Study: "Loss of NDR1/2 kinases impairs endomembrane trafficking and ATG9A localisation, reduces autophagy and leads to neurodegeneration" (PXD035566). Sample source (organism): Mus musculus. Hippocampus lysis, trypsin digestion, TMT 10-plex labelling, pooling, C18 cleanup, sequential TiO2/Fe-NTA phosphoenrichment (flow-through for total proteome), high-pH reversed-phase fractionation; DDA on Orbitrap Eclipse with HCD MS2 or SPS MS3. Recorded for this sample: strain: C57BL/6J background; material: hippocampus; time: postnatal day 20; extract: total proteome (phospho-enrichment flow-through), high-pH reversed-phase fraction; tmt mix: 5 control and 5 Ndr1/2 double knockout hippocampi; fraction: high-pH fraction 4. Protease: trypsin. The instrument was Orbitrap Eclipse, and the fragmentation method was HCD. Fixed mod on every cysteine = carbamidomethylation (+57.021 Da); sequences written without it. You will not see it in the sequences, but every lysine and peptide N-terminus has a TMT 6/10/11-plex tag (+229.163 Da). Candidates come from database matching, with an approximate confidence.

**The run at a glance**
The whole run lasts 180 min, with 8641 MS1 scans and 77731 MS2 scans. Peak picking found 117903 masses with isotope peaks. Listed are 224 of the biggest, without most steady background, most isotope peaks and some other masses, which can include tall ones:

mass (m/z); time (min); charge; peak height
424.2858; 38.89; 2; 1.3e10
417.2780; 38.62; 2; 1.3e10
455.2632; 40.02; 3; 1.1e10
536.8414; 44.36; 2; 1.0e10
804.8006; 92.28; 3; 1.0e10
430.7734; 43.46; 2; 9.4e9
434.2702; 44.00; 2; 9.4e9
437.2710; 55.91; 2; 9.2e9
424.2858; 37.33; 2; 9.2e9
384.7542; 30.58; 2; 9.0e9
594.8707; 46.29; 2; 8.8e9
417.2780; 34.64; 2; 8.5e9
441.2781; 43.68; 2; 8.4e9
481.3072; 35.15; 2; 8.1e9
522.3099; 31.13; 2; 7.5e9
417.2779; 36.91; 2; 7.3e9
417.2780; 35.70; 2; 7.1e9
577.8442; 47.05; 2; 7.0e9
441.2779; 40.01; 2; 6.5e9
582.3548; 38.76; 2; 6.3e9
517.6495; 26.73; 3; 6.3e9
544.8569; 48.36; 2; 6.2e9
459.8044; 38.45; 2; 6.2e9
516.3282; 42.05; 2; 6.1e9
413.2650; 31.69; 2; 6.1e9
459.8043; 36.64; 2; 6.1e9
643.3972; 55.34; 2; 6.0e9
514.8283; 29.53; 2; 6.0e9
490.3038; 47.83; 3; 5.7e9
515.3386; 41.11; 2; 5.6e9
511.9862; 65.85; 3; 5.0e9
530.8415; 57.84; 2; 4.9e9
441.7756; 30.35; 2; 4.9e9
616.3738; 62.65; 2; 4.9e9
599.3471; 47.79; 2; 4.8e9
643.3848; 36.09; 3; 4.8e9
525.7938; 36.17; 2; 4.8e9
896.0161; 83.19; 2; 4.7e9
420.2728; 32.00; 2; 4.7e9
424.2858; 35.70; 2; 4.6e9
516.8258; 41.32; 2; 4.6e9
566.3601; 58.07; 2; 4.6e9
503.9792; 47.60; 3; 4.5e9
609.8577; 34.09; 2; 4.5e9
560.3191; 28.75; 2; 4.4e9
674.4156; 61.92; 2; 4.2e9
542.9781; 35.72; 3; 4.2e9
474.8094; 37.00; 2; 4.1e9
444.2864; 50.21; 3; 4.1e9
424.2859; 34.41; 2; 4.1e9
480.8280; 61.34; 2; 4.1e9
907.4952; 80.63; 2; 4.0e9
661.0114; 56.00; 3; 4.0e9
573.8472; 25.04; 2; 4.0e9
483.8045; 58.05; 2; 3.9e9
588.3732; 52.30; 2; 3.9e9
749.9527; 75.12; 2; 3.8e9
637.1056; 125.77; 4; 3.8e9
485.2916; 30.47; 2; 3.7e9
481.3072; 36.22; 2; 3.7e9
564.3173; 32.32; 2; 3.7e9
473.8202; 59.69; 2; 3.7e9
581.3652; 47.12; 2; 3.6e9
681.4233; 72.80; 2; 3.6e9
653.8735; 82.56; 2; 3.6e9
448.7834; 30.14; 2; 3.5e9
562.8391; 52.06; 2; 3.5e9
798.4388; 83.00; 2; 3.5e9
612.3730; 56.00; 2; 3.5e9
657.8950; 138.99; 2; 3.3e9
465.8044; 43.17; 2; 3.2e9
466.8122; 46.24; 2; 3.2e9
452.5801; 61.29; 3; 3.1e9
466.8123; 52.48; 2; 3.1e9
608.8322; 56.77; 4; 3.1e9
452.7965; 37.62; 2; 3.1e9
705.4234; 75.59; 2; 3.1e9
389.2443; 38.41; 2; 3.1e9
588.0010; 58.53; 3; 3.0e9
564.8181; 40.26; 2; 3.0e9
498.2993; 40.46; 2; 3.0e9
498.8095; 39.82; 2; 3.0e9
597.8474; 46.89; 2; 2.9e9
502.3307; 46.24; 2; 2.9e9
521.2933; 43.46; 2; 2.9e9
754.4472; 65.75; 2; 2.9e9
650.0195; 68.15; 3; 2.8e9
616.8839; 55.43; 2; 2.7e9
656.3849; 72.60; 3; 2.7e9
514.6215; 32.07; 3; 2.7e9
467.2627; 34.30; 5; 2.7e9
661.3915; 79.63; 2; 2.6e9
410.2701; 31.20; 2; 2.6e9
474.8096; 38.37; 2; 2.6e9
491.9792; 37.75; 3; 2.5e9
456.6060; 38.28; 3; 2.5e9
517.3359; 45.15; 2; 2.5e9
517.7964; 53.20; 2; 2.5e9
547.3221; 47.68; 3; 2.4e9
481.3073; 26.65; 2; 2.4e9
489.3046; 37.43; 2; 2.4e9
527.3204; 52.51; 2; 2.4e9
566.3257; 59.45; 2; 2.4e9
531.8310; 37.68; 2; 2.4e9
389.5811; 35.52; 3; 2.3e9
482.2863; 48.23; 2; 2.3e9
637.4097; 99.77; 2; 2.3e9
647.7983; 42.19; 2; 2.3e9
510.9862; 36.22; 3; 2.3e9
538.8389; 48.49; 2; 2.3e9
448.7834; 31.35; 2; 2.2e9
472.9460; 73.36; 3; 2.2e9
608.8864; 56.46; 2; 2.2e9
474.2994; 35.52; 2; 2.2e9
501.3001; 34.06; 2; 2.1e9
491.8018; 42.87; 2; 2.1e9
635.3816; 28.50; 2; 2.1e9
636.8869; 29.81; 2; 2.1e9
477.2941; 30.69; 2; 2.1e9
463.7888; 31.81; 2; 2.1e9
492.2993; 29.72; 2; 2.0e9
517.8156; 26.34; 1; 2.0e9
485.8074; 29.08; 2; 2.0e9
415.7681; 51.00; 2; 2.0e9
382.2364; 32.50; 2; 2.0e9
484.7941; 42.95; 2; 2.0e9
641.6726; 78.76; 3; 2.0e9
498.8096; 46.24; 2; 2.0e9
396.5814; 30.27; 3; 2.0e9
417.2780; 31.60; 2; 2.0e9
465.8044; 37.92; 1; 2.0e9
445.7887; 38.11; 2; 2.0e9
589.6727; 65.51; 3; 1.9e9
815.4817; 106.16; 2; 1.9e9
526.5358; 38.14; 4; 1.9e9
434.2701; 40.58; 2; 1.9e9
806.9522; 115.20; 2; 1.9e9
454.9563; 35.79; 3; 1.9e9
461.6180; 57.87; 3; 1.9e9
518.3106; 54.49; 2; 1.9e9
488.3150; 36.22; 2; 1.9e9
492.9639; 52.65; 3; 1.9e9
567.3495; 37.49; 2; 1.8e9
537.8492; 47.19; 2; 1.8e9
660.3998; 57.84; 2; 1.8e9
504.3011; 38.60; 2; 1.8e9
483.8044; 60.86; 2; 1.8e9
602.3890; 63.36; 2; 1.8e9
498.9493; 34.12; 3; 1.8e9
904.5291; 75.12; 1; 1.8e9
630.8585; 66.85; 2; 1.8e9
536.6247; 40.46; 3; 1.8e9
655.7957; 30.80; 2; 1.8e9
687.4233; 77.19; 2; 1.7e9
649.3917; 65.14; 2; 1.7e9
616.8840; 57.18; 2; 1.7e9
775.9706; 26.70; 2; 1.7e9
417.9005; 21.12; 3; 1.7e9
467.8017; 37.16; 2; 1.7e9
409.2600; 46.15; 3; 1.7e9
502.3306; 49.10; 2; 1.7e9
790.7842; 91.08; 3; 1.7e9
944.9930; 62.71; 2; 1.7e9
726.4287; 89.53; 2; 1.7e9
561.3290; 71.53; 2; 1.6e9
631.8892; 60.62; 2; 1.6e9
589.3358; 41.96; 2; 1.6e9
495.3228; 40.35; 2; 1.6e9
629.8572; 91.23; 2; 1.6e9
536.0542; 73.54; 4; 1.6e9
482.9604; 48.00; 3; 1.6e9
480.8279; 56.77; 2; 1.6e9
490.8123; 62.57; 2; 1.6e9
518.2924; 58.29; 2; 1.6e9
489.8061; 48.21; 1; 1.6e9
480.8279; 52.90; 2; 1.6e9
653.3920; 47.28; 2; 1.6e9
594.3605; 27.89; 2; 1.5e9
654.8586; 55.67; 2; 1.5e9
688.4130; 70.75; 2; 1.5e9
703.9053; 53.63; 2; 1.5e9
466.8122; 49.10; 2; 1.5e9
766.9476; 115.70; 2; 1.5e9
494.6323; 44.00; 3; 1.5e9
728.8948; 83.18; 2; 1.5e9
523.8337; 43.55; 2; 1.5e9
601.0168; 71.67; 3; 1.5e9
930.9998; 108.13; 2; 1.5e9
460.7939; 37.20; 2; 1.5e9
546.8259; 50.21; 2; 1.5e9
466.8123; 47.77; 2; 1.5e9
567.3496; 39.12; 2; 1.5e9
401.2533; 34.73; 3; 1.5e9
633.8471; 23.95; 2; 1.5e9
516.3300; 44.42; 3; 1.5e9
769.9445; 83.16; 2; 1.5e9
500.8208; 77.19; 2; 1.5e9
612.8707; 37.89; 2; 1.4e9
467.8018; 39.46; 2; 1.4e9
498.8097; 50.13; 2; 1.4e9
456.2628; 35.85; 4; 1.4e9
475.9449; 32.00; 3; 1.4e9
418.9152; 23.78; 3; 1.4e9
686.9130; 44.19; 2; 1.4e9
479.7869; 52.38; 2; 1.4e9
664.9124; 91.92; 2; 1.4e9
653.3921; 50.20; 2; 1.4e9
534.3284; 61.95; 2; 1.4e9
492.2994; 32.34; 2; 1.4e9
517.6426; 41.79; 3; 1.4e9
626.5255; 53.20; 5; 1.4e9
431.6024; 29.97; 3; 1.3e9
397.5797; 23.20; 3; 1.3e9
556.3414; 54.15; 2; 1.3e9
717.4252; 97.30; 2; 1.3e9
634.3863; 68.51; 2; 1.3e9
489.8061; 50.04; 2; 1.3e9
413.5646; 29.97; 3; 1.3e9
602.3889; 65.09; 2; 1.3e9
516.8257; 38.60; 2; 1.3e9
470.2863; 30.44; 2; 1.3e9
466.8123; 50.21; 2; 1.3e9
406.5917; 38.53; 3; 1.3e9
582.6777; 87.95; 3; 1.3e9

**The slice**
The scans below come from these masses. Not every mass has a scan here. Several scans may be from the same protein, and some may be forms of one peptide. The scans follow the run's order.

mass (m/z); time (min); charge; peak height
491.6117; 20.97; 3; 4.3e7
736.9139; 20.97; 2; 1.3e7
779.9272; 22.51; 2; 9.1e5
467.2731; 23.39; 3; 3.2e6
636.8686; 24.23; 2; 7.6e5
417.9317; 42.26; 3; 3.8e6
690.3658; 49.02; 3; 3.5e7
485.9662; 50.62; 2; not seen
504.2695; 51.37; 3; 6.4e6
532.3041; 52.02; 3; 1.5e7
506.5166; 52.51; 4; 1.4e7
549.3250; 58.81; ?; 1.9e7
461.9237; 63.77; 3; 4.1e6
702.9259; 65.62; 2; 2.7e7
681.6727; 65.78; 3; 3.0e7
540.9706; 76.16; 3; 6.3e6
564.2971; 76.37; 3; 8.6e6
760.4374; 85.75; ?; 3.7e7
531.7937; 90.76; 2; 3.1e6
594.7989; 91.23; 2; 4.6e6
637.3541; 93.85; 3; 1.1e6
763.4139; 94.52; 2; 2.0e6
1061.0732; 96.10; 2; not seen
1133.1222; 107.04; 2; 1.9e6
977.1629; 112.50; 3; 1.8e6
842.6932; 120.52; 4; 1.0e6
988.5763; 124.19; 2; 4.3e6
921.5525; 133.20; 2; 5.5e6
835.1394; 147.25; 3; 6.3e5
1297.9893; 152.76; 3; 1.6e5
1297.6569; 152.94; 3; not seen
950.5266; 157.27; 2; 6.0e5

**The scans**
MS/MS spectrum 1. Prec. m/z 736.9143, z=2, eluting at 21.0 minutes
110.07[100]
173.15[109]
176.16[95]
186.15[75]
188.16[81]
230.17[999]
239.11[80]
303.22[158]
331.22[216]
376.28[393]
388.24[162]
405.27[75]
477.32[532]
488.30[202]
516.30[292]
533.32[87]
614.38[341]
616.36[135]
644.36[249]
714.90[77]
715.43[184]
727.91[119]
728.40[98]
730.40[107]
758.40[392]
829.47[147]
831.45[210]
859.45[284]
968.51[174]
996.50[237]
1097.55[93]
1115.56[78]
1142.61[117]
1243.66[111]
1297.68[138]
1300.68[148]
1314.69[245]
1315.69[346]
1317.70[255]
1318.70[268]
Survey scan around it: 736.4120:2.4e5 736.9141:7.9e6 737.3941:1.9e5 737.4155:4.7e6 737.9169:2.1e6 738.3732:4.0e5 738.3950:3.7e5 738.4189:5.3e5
Fragment annotation: 110.07 [immonium H], 230.17 [intact tag], 239.11 [int. TH], 303.22 [a1], 331.22 [b1], 376.28 [y1], 388.24 [b2], 477.32 [y2], 488.30 [a3], 516.30 [b3], 614.38 [y3], 616.36 [a4], 644.36 [b4], 715.43 [y4], 727.91 [precursor-H2O++], 728.40 [precursor-NH3++], 730.40 [a5], 758.40 [b5], 829.47 [y5], 831.45 [a6], 859.45 [b6], 968.51 [a7], 996.50 [b7], 1097.55 [b8], 1142.61 [y8]
Possible identities:
1. TGQQNTHTK (confident)
From: Neurofibromin (Nf1, Q04690)

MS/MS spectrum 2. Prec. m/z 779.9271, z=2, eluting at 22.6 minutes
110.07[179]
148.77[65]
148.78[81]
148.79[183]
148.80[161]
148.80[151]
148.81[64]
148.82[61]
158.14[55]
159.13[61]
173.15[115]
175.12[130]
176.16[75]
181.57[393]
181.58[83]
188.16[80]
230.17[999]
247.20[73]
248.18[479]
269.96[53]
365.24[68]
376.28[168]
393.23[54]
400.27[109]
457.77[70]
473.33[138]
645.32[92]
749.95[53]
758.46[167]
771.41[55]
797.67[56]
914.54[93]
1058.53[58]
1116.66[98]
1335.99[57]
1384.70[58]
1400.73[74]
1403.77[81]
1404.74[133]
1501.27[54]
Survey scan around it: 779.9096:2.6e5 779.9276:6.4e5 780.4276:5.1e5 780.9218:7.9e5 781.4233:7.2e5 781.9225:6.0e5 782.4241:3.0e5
Fragment annotation: 110.07 [immonium H], 230.17 [intact tag], 365.24 [a1], 376.28 [y1], 393.23 [b1], 457.77 [y6++], 473.33 [y2], 645.32 [b3], 771.41 [precursor-NH3++], 914.54 [y6]
Possible identities:
1. YHDGNRNPK (possible)
From: Prolyl 4-hydroxylase subunit alpha-1 (P4ha1, Q60715), if the peptide is right

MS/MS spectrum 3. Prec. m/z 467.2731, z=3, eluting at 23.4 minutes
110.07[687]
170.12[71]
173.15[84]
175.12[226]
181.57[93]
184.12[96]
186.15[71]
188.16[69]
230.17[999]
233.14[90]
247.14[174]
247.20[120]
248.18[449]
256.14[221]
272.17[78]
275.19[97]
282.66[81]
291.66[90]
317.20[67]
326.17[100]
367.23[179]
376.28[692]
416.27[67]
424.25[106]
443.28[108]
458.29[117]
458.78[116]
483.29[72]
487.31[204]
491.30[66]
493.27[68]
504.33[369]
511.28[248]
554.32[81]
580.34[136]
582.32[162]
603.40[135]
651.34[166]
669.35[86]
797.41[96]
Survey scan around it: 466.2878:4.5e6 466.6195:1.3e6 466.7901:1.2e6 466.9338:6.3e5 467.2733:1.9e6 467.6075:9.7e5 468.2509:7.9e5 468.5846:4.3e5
Fragment annotation: 110.07 [immonium H], 184.12 [b1++], 230.17 [intact tag], 247.14 [b3-H2O++], 256.14 [b3++], 282.66 [b4-H2O++], 291.66 [b4++], 326.17 [b5-H2O++], 367.23 [b1], 376.28 [y1], 424.25 [b2], 483.29 [a3], 487.31 [y2-NH3], 493.27 [b3-H2O], 504.33 [y2], 511.28 [b3], 554.32 [a4], 582.32 [b4], 603.40 [y3], 651.34 [b5-H2O], 669.35 [b5], 797.41 [b6]
Possible identities:
1. HGSASQVQK (confident)
From: Neurofibromin (Nf1, Q04690)

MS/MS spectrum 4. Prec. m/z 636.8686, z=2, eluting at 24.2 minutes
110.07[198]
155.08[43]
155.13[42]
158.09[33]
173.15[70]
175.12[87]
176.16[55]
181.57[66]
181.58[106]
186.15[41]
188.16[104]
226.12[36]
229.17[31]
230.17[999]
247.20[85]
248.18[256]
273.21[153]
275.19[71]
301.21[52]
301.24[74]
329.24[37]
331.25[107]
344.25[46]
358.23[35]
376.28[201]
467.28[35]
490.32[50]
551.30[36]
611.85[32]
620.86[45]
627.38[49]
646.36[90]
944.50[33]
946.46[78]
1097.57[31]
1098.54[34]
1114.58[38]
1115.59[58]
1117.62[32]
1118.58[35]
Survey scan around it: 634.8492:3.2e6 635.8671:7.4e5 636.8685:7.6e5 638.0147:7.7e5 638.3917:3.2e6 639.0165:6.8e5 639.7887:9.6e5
Fragment annotation: 110.07 [immonium H], 230.17 [intact tag], 301.24 [a1], 329.24 [b1], 376.28 [y1], 490.32 [y2], 627.38 [y3], 646.36 [b4], 944.50 [y6]
Possible identities:
1. VSTEHNK (probable)
From: Neurofibromin (Nf1, Q04690)

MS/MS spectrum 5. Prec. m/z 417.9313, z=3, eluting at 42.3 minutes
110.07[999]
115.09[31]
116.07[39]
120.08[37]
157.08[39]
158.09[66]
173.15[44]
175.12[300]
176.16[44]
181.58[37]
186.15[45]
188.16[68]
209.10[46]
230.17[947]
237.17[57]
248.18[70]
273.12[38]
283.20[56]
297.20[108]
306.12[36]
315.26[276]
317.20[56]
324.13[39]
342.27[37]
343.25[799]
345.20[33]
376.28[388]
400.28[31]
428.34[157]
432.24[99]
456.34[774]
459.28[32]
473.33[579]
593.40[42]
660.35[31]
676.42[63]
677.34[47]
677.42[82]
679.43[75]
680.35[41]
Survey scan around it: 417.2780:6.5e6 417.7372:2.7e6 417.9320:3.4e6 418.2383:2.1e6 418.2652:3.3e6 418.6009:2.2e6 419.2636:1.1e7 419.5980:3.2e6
Fragment annotation: 110.07 [immonium H], 209.10 [int. HA], 230.17 [intact tag], 237.17 [y2++], 297.20 [b3++], 315.26 [a1], 324.13 [int. HAD], 343.25 [b1], 376.28 [y1], 428.34 [a2], 456.34 [b2], 473.33 [y2], 593.40 [b3]
Possible identities:
1. LIHADPK (probable)
From: Neurofibromin (Nf1, Q04690)

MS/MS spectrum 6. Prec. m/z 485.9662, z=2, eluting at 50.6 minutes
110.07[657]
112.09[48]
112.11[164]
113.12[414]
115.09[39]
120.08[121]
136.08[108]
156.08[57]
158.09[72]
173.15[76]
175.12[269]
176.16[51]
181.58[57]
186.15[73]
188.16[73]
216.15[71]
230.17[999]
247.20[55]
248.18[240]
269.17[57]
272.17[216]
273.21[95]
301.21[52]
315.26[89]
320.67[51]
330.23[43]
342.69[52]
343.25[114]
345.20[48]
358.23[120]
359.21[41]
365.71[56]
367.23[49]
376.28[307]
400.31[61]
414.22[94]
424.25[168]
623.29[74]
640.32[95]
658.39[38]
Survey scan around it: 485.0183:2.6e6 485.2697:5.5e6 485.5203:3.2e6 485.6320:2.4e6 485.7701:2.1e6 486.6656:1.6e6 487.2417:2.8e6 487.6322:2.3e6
Fragment annotation: no assignments
Possible identities: unidentified

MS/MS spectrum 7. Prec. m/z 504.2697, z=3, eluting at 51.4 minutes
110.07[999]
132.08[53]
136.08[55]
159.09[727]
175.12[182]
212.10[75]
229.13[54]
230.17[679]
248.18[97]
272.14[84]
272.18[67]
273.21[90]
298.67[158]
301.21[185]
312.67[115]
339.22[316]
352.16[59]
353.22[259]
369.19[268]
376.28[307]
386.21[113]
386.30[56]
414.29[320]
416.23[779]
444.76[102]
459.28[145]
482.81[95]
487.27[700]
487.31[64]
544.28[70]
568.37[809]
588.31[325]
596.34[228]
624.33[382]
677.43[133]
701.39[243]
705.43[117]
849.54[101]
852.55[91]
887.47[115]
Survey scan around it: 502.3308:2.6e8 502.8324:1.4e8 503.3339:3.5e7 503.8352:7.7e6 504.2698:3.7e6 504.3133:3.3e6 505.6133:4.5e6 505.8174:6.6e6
Fragment annotation: 110.07 [immonium H], 159.09 [immonium W], 175.12 [y1], 212.10 [int. PN], 230.17 [intact tag], 272.14 [y2-NH3], 273.21 [a1], 301.21 [b1], 312.67 [b4++], 369.19 [y3-NH3], 386.21 [y3], 416.23 [b2], 459.28 [a3], 487.27 [b3], 588.31 [y5], 596.34 [a4], 624.33 [b4], 701.39 [y6], 887.47 [y7]
Possible identities:
1. ADAHWITTPNR (confident)
From: Gamma-aminobutyric acid receptor subunit gamma-2 (Gabrg2, P22723)

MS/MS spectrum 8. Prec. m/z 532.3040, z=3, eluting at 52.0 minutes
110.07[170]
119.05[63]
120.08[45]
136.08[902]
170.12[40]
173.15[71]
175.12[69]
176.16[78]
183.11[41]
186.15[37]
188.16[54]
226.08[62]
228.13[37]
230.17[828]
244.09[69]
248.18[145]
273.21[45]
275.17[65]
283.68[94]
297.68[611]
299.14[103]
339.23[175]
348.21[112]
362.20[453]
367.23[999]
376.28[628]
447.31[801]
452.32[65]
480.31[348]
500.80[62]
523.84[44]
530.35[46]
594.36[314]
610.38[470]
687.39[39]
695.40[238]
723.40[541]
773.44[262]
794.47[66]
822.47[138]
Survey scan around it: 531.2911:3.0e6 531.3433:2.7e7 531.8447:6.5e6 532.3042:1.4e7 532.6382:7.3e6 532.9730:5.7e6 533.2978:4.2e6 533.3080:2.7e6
Fragment annotation: 110.07 [immonium H], 136.08 [immonium Y], 226.08 [int. NE-H2O], 228.13 [int. IN], 230.17 [intact tag], 244.09 [int. NE], 297.68 [b3++], 339.23 [a1], 362.20 [b4++], 367.23 [b1], 376.28 [y1], 447.31 [y2], 452.32 [a2], 480.31 [b2], 594.36 [b3], 610.38 [y3], 695.40 [a4], 723.40 [b4], 773.44 [y4], 794.47 [a5], 822.47 [b5]
Possible identities:
1. HINEVYYAK (confident)
From: Dual specificity tyrosine-phosphorylation-regulated kinase 1A (Dyrk1a, Q61214) (or a close relative)

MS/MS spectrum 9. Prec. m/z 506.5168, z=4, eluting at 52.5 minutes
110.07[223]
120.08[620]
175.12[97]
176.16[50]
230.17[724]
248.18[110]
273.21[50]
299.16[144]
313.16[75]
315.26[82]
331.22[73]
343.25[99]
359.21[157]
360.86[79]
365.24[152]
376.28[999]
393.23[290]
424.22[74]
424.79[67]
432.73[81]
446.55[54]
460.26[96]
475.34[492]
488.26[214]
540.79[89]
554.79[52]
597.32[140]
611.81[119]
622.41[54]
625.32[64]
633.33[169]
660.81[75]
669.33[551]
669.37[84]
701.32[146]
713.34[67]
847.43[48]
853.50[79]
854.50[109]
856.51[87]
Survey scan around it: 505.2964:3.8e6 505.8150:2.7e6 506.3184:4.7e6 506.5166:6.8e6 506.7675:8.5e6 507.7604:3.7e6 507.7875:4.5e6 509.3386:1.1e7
Fragment annotation: 110.07 [immonium H], 120.08 [immonium F], 230.17 [intact tag], 313.16 [b3++], 331.22 [a1], 359.21 [b1], 376.28 [y1], 460.26 [a2], 475.34 [y2], 488.26 [b2], 597.32 [a3], 622.41 [y3], 625.32 [b3], 701.32 [b9++]
Possible identities:
1. EEHM[+15.9949]RPFNDFVK (confident)
From: Neurofibromin (Nf1, Q04690)

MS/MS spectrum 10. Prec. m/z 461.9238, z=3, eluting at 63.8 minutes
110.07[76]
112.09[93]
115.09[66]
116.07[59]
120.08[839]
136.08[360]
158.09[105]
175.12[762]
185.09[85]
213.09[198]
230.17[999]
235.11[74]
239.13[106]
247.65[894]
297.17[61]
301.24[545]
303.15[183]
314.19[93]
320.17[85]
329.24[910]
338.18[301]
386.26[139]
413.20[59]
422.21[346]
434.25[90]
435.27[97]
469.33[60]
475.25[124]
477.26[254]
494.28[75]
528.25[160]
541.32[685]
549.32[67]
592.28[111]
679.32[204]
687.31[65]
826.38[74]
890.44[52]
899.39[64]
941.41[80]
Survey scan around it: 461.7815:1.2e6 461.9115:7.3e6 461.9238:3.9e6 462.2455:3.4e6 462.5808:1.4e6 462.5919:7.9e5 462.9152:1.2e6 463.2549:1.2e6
Fragment annotation: 112.09 [immonium R-NH3], 120.08 [immonium F], 136.08 [immonium Y], 158.09 [y1-NH3], 175.12 [y1], 230.17 [intact tag], 301.24 [a1], 329.24 [b1], 386.26 [b2], 435.27 [y3], 475.25 [b6++], 549.32 [b3]
Possible identities:
1. VGYERDFLR (confident)
From: Luc7-like protein 3 (Luc7l3, Q5SUF2)

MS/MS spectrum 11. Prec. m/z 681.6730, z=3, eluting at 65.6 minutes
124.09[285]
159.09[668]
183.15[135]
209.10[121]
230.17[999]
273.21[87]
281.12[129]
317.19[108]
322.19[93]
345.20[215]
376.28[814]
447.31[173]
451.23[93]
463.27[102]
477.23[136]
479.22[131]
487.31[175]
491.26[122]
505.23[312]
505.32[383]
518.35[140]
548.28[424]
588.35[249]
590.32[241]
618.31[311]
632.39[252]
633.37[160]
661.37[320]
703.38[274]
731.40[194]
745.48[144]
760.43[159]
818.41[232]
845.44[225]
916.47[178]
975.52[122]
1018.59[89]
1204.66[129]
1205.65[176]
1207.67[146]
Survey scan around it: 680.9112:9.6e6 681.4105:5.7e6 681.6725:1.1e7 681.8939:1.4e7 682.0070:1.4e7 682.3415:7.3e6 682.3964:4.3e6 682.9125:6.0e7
Fragment annotation: 230.17 [intact tag], 463.27 [a3], 491.26 [b3], 548.28 [b4], 618.31 [y6], 661.37 [b5]
Possible identities:
1. SSSGLATYSPPM[+15.9949]GAVSER at M+1 (unlikely)
2. DLCCFLDDDRQK (unlikely)
The evidence is split between these peptides.
From: Neurofibromin (Nf1, Q04690), if the peptide is right

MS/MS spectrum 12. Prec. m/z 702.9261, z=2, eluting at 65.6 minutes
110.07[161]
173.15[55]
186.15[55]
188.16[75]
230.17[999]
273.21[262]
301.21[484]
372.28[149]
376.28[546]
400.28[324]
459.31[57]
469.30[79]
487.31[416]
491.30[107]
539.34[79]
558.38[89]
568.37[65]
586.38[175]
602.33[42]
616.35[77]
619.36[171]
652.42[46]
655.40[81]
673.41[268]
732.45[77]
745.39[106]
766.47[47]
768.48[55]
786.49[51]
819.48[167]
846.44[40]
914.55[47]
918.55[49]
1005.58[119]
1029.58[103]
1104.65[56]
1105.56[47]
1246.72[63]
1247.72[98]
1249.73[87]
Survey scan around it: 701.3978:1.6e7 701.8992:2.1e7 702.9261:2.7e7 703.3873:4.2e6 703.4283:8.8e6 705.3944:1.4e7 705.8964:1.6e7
Fragment annotation: 230.17 [intact tag], 273.21 [a1], 301.21 [b1], 372.28 [a2], 376.28 [y1], 400.28 [b2], 459.31 [a3], 469.30 [b3-H2O], 487.31 [b3], 491.30 [y2], 558.38 [a4], 568.37 [b4-H2O], 586.38 [b4], 602.33 [y3-NH3], 619.36 [y3], 655.40 [b5-H2O], 673.41 [b5], 732.45 [y4], 768.48 [b6-H2O], 786.49 [b6], 819.48 [y5], 914.55 [b7], 918.55 [y6], 1005.58 [y7], 1029.58 [b8], 1104.65 [y8]
Possible identities:
1. AVSVSIQDK (confident)
From: Protein PBDC1 (Pbdc1, Q9D0B6)

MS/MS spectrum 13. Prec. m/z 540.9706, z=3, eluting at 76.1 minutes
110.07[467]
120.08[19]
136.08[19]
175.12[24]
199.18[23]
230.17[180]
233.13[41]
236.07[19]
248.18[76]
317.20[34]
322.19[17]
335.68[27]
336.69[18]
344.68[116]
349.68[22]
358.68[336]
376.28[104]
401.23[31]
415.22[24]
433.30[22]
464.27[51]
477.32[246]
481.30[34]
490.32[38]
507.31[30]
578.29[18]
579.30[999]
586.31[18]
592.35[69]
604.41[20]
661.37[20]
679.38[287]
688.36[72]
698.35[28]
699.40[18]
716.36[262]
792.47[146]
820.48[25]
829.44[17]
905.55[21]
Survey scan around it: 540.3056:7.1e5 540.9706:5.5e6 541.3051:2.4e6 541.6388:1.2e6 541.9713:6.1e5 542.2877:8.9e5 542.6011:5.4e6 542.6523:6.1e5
Fragment annotation: 110.07 [immonium H], 120.08 [immonium F], 230.17 [intact tag], 317.20 [b1], 349.68 [b4-H2O++], 358.68 [b4++], 376.28 [y1], 415.22 [b5++], 464.27 [b2], 477.32 [y2], 579.30 [b3], 592.35 [y3], 661.37 [y4-H2O], 679.38 [y4], 688.36 [a4], 698.35 [b4-H2O], 716.36 [b4], 792.47 [y5], 829.44 [b5], 905.55 [y6]
Possible identities:
1. SFDHLISDTK (confident)
From: Neurofibromin (Nf1, Q04690)

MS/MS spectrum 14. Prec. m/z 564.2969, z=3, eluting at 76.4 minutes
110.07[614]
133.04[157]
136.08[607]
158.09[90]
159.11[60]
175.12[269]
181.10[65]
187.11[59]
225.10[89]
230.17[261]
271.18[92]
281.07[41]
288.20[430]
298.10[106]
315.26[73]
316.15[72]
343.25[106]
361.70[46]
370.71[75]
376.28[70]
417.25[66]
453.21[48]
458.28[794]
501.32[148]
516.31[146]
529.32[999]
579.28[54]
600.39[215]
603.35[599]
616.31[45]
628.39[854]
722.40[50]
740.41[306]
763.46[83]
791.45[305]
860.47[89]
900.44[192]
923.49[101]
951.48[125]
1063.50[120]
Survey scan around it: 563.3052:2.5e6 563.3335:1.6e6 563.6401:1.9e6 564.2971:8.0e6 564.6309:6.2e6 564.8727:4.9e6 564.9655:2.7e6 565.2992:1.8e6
Fragment annotation: 110.07 [immonium H], 133.04 [immonium C(cam)], 136.08 [immonium Y], 158.09 [y1-NH3], 159.11 [int. SV-CO], 175.12 [y1], 187.11 [int. SV], 225.10 [int. HS], 230.17 [intact tag], 271.18 [y2-NH3], 288.20 [y2], 298.10 [int. CH], 315.26 [a1], 316.15 [int. SVE], 343.25 [b1], 361.70 [y6-H2O++], 370.71 [y6++], 417.25 [y3], 453.21 [int. HSVE], 458.28 [b2], 501.32 [a3], 516.31 [y4], 529.32 [b3], 579.28 [b8-H2O++], 600.39 [a4], 603.35 [y5], 628.39 [b4], 722.40 [y6-H2O], 740.41 [y6], 763.46 [a5], 791.45 [b5], 900.44 [y7], 923.49 [a6], 951.48 [b6], 1063.50 [y8]
Possible identities:
1. IDAVYCHSVELR (confident)
From: Neurofibromin (Nf1, Q04690)

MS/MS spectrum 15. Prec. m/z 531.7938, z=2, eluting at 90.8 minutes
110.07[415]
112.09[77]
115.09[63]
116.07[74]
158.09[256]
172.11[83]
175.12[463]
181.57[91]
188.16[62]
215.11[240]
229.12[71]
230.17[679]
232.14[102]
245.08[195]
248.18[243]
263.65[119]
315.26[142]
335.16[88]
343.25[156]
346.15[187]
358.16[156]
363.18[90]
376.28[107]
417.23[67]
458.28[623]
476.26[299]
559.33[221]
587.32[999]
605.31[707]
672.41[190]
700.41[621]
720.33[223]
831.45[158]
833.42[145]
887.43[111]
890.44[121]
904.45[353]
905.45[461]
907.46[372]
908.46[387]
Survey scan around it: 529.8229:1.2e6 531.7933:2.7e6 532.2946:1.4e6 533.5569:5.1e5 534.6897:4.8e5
Fragment annotation: 112.09 [immonium R-NH3], 158.09 [y1-NH3], 175.12 [y1], 215.11 [y2-NH3], 230.17 [intact tag], 232.14 [y2], 245.08 [int. DE], 315.26 [a1], 343.25 [b1], 346.15 [y3-NH3], 358.16 [int. DEL], 363.18 [y3], 458.28 [b2], 476.26 [y4], 559.33 [a3], 587.32 [b3], 605.31 [y5], 672.41 [a4], 700.41 [b4], 720.33 [y6], 831.45 [b5]
Possible identities:
1. LDELMGR (confident)
From: Luc7-like protein 3 (Luc7l3, Q5SUF2)

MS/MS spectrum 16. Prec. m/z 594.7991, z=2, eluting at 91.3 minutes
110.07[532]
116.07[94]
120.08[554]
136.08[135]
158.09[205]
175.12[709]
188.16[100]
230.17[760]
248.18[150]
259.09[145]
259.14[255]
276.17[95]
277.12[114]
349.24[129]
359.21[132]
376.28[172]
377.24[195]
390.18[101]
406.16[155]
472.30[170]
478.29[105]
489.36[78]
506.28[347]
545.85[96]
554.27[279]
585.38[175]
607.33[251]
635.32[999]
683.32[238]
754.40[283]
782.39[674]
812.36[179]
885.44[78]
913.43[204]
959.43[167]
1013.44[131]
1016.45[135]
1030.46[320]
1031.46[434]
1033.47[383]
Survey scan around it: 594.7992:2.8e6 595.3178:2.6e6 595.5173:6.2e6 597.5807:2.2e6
Fragment annotation: 120.08 [immonium F], 158.09 [y1-NH3], 175.12 [y1], 230.17 [intact tag], 259.09 [int. EE], 259.14 [y2-NH3], 276.17 [y2], 277.12 [int. EF], 349.24 [a1], 377.24 [b1], 390.18 [y3-NH3], 406.16 [int. EEF], 478.29 [a2], 506.28 [b2], 554.27 [y4], 607.33 [a3], 635.32 [b3], 683.32 [y5], 754.40 [a4], 782.39 [b4], 812.36 [y6], 885.44 [a5], 913.43 [b5]
Possible identities:
1. FEEFMTR (confident)
From: Neurofibromin (Nf1, Q04690)

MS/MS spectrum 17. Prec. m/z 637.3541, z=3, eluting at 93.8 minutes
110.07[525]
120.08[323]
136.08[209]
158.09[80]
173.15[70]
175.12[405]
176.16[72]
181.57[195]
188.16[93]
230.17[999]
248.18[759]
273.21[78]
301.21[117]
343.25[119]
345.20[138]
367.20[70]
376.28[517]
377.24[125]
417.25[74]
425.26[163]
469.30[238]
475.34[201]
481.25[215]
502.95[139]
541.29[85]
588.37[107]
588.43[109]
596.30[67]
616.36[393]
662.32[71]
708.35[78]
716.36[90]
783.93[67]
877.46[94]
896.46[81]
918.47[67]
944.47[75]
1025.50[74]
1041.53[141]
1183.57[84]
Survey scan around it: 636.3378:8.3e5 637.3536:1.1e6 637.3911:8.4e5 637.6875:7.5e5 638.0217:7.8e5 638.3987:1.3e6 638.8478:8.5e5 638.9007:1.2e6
Fragment annotation: 230.17 [intact tag], 345.20 [b1], 367.20 [b4++], 376.28 [y1], 475.34 [y2], 481.25 [b6++], 588.43 [y3], 596.30 [b8++], 716.36 [b4-NH3], 944.47 [b6-NH3]
Possible identities:
1. DTMRLDETMLVK (confident)
From: Neurofibromin (Nf1, Q04690)
Probable second peptide in the scan: APAFLSAEEVQDHLR (3+, m/z 638.01): 175.12 [y1], 425.26 [y3], 469.30 [b3], 616.36 [b4], 896.46 [y7], 1025.50 [y8], 1183.57 [y10]

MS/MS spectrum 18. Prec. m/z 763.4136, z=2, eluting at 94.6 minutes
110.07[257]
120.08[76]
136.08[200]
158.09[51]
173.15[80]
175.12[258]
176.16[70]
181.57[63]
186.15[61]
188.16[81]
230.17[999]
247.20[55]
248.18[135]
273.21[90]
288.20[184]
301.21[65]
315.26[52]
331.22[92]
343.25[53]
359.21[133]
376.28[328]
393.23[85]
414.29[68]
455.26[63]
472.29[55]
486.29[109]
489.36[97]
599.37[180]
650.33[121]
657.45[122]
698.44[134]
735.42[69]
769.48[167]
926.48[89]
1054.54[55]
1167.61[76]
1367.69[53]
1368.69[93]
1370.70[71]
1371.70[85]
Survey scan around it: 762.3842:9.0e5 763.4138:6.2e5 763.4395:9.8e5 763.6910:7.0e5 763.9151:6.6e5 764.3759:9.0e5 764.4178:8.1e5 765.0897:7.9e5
Fragment annotation: 120.08 [immonium F], 136.08 [immonium Y], 158.09 [y1-NH3], 175.12 [y1], 230.17 [intact tag], 331.22 [a1], 359.21 [b1], 455.26 [y4-NH3], 472.29 [y4], 650.33 [b4], 926.48 [b6], 1054.54 [b7], 1167.61 [y10]
Possible identities:
1. EFSGLYQPLSR (confident)
From: Transient receptor potential cation channel subfamily V member 2 (Trpv2, Q9WTR1)

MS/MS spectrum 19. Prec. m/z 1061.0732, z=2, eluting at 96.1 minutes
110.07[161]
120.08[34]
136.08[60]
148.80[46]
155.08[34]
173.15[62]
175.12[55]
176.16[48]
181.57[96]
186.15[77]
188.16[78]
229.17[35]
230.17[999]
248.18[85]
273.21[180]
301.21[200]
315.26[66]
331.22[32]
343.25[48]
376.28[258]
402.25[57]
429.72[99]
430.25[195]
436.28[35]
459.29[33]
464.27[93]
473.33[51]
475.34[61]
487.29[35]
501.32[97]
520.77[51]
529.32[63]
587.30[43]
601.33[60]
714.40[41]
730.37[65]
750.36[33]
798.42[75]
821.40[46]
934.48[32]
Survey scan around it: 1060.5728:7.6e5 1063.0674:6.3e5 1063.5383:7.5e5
Fragment annotation: 230.17 [intact tag], 273.21 [a1], 301.21 [b1], 376.28 [y1], 402.25 [a2], 430.25 [b2], 475.34 [y2], 501.32 [a3], 529.32 [b3], 714.40 [y13-H2O++], 798.42 [b6-CH4SO]
Possible identities:
1. AEVM[+15.9949]ADTAVALASGNVK (unlikely)
From: Neurofibromin (Nf1, Q04690), if the peptide is right

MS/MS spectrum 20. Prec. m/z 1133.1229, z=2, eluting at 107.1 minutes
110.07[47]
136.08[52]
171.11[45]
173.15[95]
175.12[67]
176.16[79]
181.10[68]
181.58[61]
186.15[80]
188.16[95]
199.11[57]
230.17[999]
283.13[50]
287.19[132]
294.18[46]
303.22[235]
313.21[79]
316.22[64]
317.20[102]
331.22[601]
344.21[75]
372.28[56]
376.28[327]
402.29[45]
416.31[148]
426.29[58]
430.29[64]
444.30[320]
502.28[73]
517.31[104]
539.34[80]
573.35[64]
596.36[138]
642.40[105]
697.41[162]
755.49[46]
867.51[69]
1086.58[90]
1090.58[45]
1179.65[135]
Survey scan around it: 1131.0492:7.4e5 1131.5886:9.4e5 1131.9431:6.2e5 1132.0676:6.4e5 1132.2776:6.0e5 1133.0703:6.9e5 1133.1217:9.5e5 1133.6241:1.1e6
Fragment annotation: 136.08 [immonium Y], 171.11 [int. GI], 181.10 [int. PT-H2O], 199.11 [int. PT], 230.17 [intact tag], 303.22 [a1], 331.22 [b1], 376.28 [y1], 416.31 [a2], 426.29 [b2-H2O], 444.30 [b2], 539.34 [y2], 596.36 [y3], 642.40 [b4], 697.41 [y4], 755.49 [b5], 867.51 [y6], 1086.58 [b8], 1179.65 [y10]
Possible identities:
1. TLPTLSEDPSGAGITGYK (confident)
From: Transient receptor potential cation channel subfamily V member 2 (Trpv2, Q9WTR1)

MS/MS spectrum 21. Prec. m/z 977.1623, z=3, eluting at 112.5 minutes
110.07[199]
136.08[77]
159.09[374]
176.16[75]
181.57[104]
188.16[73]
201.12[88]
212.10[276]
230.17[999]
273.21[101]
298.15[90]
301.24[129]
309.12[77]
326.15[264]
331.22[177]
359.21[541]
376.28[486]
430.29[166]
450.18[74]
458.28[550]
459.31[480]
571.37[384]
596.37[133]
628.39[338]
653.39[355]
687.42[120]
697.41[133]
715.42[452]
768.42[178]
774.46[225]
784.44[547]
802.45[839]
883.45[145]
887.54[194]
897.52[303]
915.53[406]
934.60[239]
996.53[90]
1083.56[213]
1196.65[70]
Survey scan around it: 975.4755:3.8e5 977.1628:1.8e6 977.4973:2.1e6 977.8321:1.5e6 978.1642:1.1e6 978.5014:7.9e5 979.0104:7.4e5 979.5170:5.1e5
Fragment annotation: 110.07 [immonium H], 159.09 [immonium W], 201.12 [int. SL], 212.10 [int. PN], 230.17 [intact tag], 326.15 [int. PNN], 331.22 [a1], 359.21 [b1], 376.28 [y1], 430.29 [a2], 458.28 [b2], 459.31 [y2-CH4SO], 571.37 [b3], 596.37 [y3-CH4SO], 628.39 [b4], 653.39 [y4-CH4SO], 687.42 [a5], 697.41 [b5-H2O], 715.42 [b5], 768.42 [y5-CH4SO], 774.46 [a6], 784.44 [b6-H2O], 802.45 [b6], 883.45 [y6-CH4SO], 887.54 [a7], 897.52 [b7-H2O], 915.53 [b7], 996.53 [y7-CH4SO], 1083.56 [y8-CH4SO], 1196.65 [y9-CH4SO]
Possible identities:
1. EVLGSSLPNNWQDISLDDGHM[+15.9949]K (probable)
From: Large ribosomal subunit protein mL50 (Mrpl50, Q8VDT9)

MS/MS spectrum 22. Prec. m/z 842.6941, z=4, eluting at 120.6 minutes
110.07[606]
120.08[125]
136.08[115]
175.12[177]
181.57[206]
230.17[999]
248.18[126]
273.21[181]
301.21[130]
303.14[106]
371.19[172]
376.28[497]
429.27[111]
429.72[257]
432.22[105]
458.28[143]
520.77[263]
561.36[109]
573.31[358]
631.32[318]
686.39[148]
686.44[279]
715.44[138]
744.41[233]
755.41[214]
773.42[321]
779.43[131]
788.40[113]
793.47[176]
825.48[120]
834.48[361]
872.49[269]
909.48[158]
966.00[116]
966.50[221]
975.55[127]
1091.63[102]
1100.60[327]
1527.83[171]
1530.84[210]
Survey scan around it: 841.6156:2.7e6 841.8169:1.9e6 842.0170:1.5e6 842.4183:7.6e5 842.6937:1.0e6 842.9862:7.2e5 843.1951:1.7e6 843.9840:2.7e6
Fragment annotation: 110.07 [immonium H], 230.17 [intact tag], 376.28 [y1], 458.28 [b2], 561.36 [y3], 573.31 [b3], 686.39 [b4], 755.41 [b5-H2O], 773.42 [b5], 788.40 [y11++], 872.49 [b6], 966.00 [y14++], 966.50 [y14++ M+1], 1100.60 [b8]
Possible identities:
1. LDDLSVLDLSHNQLTECPRELENAK (probable)
From: Protein flightless-1 homolog (Flii, Q9JJ28)

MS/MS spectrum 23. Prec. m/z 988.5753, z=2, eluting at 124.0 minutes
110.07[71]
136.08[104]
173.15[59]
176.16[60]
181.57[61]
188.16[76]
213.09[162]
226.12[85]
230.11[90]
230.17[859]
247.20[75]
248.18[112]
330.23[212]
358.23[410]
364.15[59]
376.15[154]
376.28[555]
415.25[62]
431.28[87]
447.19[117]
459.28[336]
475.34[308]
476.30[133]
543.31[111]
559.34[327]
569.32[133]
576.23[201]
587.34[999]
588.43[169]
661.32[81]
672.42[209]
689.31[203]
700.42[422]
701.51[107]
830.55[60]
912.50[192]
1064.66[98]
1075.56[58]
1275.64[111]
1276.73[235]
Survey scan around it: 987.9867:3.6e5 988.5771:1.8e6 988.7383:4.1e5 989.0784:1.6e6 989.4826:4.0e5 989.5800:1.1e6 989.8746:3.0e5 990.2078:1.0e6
Fragment annotation: 136.08 [immonium Y], 213.09 [int. PD], 230.11 [int. TQ], 230.17 [intact tag], 330.23 [a1], 358.23 [b1], 364.15 [int. YAE], 376.15 [int. PDY], 376.28 [y1], 431.28 [a2], 447.19 [int. PDYA], 459.28 [b2], 475.34 [y2], 559.34 [a3], 569.32 [b3-H2O], 576.23 [int. PDYAE], 587.34 [b3], 588.43 [y3], 672.42 [a4], 689.31 [int. PDYAEL], 700.42 [b4], 701.51 [y4], 830.55 [y5], 912.50 [b6], 1064.66 [y7], 1075.56 [b7], 1275.64 [b9], 1276.73 [y9]
Possible identities:
1. QTQIPDYAELIVK (confident)
From: Neurofibromin (Nf1, Q04690)

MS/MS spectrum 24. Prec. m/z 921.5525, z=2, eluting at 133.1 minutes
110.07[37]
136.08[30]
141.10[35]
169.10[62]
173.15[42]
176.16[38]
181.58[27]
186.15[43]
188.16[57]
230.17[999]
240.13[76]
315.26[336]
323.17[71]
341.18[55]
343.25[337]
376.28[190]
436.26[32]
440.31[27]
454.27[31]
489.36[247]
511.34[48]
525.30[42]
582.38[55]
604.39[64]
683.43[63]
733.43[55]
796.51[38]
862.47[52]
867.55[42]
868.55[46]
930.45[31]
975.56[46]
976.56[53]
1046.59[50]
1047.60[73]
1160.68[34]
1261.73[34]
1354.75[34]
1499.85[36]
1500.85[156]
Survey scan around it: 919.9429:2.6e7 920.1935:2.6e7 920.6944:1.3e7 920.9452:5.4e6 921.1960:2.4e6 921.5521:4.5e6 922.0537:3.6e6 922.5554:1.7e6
Fragment annotation: 141.10 [int. PA-CO], 169.10 [int. PA], 230.17 [intact tag], 240.13 [int. PAA], 315.26 [a1], 341.18 [int. PAAT], 343.25 [b1], 376.28 [y1], 440.31 [b2], 454.27 [int. PAATL], 489.36 [y2], 511.34 [b3], 525.30 [int. PAATLA], 582.38 [b4], 604.39 [y3], 683.43 [b5], 733.43 [y4], 796.51 [b6], 862.47 [y5], 867.55 [b7], 868.55 [b7 M+1], 975.56 [y6], 976.56 [y6 M+1], 1046.59 [y7], 1499.85 [y12]
Possible identities:
1. LPAATLALEEDLK (confident)
From: Neurofibromin (Nf1, Q04690)

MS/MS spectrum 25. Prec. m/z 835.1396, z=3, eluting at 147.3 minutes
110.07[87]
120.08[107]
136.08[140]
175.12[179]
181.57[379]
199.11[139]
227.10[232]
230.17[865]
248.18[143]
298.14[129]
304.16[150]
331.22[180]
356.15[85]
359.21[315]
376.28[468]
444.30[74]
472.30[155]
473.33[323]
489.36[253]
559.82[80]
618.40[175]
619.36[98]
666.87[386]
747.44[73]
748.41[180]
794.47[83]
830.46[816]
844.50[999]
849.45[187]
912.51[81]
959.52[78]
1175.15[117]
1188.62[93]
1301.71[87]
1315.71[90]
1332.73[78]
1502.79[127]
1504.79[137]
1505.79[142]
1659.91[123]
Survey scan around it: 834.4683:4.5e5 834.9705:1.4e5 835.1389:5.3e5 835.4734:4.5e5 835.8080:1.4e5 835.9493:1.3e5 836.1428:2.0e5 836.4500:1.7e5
Fragment annotation: 120.08 [immonium F], 199.11 [int. PE-CO], 227.10 [int. PE], 230.17 [intact tag], 331.22 [a1], 356.15 [int. PEE], 359.21 [b1], 376.28 [y1], 444.30 [a2], 472.30 [b2], 489.36 [y2], 559.82 [b7++], 618.40 [y3], 619.36 [b3], 666.87 [b9++], 747.44 [y4], 748.41 [b4], 830.46 [b12++], 844.50 [y5], 849.45 [b5], 959.52 [y6], 1315.71 [b9-NH3], 1332.73 [b9], 1659.91 [b12]
Possible identities:
1. EIFETLRVDVLDPEELK (confident)
From: Protein PBDC1 (Pbdc1, Q9D0B6)

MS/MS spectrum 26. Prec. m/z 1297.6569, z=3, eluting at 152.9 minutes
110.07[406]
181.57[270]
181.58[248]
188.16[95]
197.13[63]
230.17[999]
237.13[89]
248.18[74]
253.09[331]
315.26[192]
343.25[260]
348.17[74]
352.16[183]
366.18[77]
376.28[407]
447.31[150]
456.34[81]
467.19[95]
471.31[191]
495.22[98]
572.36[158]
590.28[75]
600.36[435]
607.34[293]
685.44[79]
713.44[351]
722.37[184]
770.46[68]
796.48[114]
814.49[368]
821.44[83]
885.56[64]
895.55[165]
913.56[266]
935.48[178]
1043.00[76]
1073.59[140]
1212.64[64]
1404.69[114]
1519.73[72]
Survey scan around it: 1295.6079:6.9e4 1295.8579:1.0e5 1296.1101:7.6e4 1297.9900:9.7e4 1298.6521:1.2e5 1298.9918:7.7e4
Fragment annotation: 110.07 [immonium H], 230.17 [intact tag], 237.13 [int. VH], 253.09 [int. HD], 315.26 [a1], 343.25 [b1], 352.16 [int. DVH], 366.18 [int. HDI], 376.28 [y1], 447.31 [y2], 467.19 [int. DVHD], 471.31 [b2], 495.22 [int. HDIE], 572.36 [a3], 600.36 [b3], 607.34 [y3], 685.44 [a4], 713.44 [b4], 722.37 [y4], 796.48 [b5-H2O], 814.49 [b5], 821.44 [y5], 885.56 [a6], 895.55 [b6-H2O], 913.56 [b6], 935.48 [y6], 1073.59 [b7], 1404.69 [b10]
Possible identities:
1. LQELTVCSEDNVDVHDIELLQYINVDCAK (confident)
From: Neurofibromin (Nf1, Q04690)

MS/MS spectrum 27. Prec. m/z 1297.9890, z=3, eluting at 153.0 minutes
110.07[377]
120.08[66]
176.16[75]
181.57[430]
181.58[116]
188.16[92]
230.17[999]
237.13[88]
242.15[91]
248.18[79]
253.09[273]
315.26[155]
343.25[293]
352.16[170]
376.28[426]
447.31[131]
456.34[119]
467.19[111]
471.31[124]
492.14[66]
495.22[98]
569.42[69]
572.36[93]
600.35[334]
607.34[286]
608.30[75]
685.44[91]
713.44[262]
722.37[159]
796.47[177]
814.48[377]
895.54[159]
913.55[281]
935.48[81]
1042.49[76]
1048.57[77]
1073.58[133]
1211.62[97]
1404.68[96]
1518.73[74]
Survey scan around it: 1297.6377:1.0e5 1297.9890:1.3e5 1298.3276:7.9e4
Fragment annotation: 110.07 [immonium H], 230.17 [intact tag], 237.13 [int. VH], 242.15 [int. LQ], 253.09 [int. HD], 315.26 [a1], 343.25 [b1], 352.16 [int. DVH], 376.28 [y1], 447.31 [y2], 467.19 [int. DVHD], 471.31 [b2], 492.14 [int. CSED], 495.22 [int. HDIE], 572.36 [a3], 600.35 [b3], 607.34 [y3], 685.44 [a4], 713.44 [b4], 722.37 [y4], 796.47 [b5-H2O], 814.48 [b5], 895.54 [b6-H2O], 913.55 [b6], 935.48 [y6], 1042.49 [b16++], 1048.57 [y7], 1073.58 [b7], 1211.62 [y8], 1404.68 [b10], 1518.73 [b11]
Possible identities:
1. LQELTVCSEDNVDVHDIELLQYINVDCAK at M+1 (confident)
From: Neurofibromin (Nf1, Q04690)

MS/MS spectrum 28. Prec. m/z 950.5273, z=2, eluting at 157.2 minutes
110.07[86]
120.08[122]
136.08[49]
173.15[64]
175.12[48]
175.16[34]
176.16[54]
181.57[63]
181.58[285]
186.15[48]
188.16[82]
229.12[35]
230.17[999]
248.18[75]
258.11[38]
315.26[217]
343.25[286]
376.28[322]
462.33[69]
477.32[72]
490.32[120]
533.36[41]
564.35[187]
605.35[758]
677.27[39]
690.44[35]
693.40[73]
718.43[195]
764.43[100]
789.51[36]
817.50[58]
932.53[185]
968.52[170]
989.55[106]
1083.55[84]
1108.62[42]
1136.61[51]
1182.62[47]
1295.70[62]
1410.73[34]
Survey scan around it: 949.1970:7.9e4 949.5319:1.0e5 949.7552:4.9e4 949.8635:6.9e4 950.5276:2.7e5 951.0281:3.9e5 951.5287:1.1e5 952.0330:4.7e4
Fragment annotation: 120.08 [immonium F], 229.12 [int. DL], 230.17 [intact tag], 315.26 [a1], 343.25 [b1], 376.28 [y1], 462.33 [a2], 477.32 [y2], 490.32 [b2], 564.35 [y3], 605.35 [b3], 690.44 [a4], 693.40 [y4], 718.43 [b4], 764.43 [y5], 789.51 [a5], 817.50 [b5], 932.53 [b6], 968.52 [y7], 989.55 [b7], 1083.55 [y8], 1108.62 [a8], 1136.61 [b8], 1182.62 [y9], 1295.70 [y10], 1410.73 [y11]
Possible identities:
1. LFDLVDGFAESTK (confident)
From: Neurofibromin (Nf1, Q04690)

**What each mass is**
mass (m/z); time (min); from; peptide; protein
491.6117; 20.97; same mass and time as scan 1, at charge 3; TGQQNTHTK; Nf1
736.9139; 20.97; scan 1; TGQQNTHTK; Nf1
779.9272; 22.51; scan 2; YHDGNRNPK (uncertain); P4ha1, if the peptide is right
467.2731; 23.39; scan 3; HGSASQVQK; Nf1
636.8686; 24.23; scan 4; VSTEHNK; Nf1
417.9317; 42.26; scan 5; LIHADPK; Nf1
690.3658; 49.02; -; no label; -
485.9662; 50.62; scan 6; no label; -
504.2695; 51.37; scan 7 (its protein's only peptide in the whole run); ADAHWITTPNR; Gabrg2 (rests on one peptide)
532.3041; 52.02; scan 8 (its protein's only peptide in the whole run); HINEVYYAK; Dyrk1a (or a close relative) (rests on one peptide)
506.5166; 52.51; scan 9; EEHM[+15.9949]RPFNDFVK; Nf1
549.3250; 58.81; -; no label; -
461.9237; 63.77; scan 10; VGYERDFLR; Luc7l3
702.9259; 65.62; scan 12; AVSVSIQDK; Pbdc1
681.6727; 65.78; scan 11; SSSGLATYSPPM[+15.9949]GAVSER at M+1 (only a guess); Nf1, if the peptide is right
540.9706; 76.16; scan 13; SFDHLISDTK; Nf1
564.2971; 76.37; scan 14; IDAVYCHSVELR; Nf1
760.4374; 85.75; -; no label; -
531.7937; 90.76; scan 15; LDELMGR; Luc7l3
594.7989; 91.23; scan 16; FEEFMTR; Nf1
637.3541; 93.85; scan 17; DTMRLDETMLVK; Nf1
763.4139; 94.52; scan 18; EFSGLYQPLSR; Trpv2
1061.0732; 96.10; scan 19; AEVM[+15.9949]ADTAVALASGNVK (only a guess); Nf1, if the peptide is right
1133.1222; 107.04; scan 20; TLPTLSEDPSGAGITGYK; Trpv2
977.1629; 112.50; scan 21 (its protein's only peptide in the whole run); EVLGSSLPNNWQDISLDDGHM[+15.9949]K; Mrpl50 (rests on one peptide)
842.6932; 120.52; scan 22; LDDLSVLDLSHNQLTECPRELENAK; Flii
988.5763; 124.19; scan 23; QTQIPDYAELIVK; Nf1
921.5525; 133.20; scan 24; LPAATLALEEDLK; Nf1
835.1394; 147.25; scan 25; EIFETLRVDVLDPEELK; Pbdc1
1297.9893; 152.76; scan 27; LQELTVCSEDNVDVHDIELLQYINVDCAK at M+1; Nf1
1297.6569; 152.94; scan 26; LQELTVCSEDNVDVHDIELLQYINVDCAK; Nf1
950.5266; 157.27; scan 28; LFDLVDGFAESTK; Nf1

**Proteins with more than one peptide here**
- Scans 1, 3, 4, 5, 9, 13, 14, 16, 17, 23, 24, 26, 27 and 28: 13 peptides of Neurofibromin (Nf1, Q04690). These scans cover residues 25-40, 100-111, 161-189, 249-261, 429-440, 499-505, 1460-1471, 1571-1577, 1728-1740, 2545-2554, 2723-2735 and 2817-2825 of its 2841 residues. Scans 11 and 19 may belong here too.
- Scans 10 and 15: 2 peptides of Luc7-like protein 3 (Luc7l3, Q5SUF2). These scans cover residues 8-14 and 79-87 of its 432 residues.
- Scans 12 and 25: 2 peptides of Protein PBDC1 (Pbdc1, Q9D0B6). These scans cover residues 77-93 and 157-165 of its 198 residues.
- Scans 18 and 20: 2 peptides of Transient receptor potential cation channel subfamily V member 2 (Trpv2, Q9WTR1). These scans cover residues 313-323 and 713-730 of its 756 residues.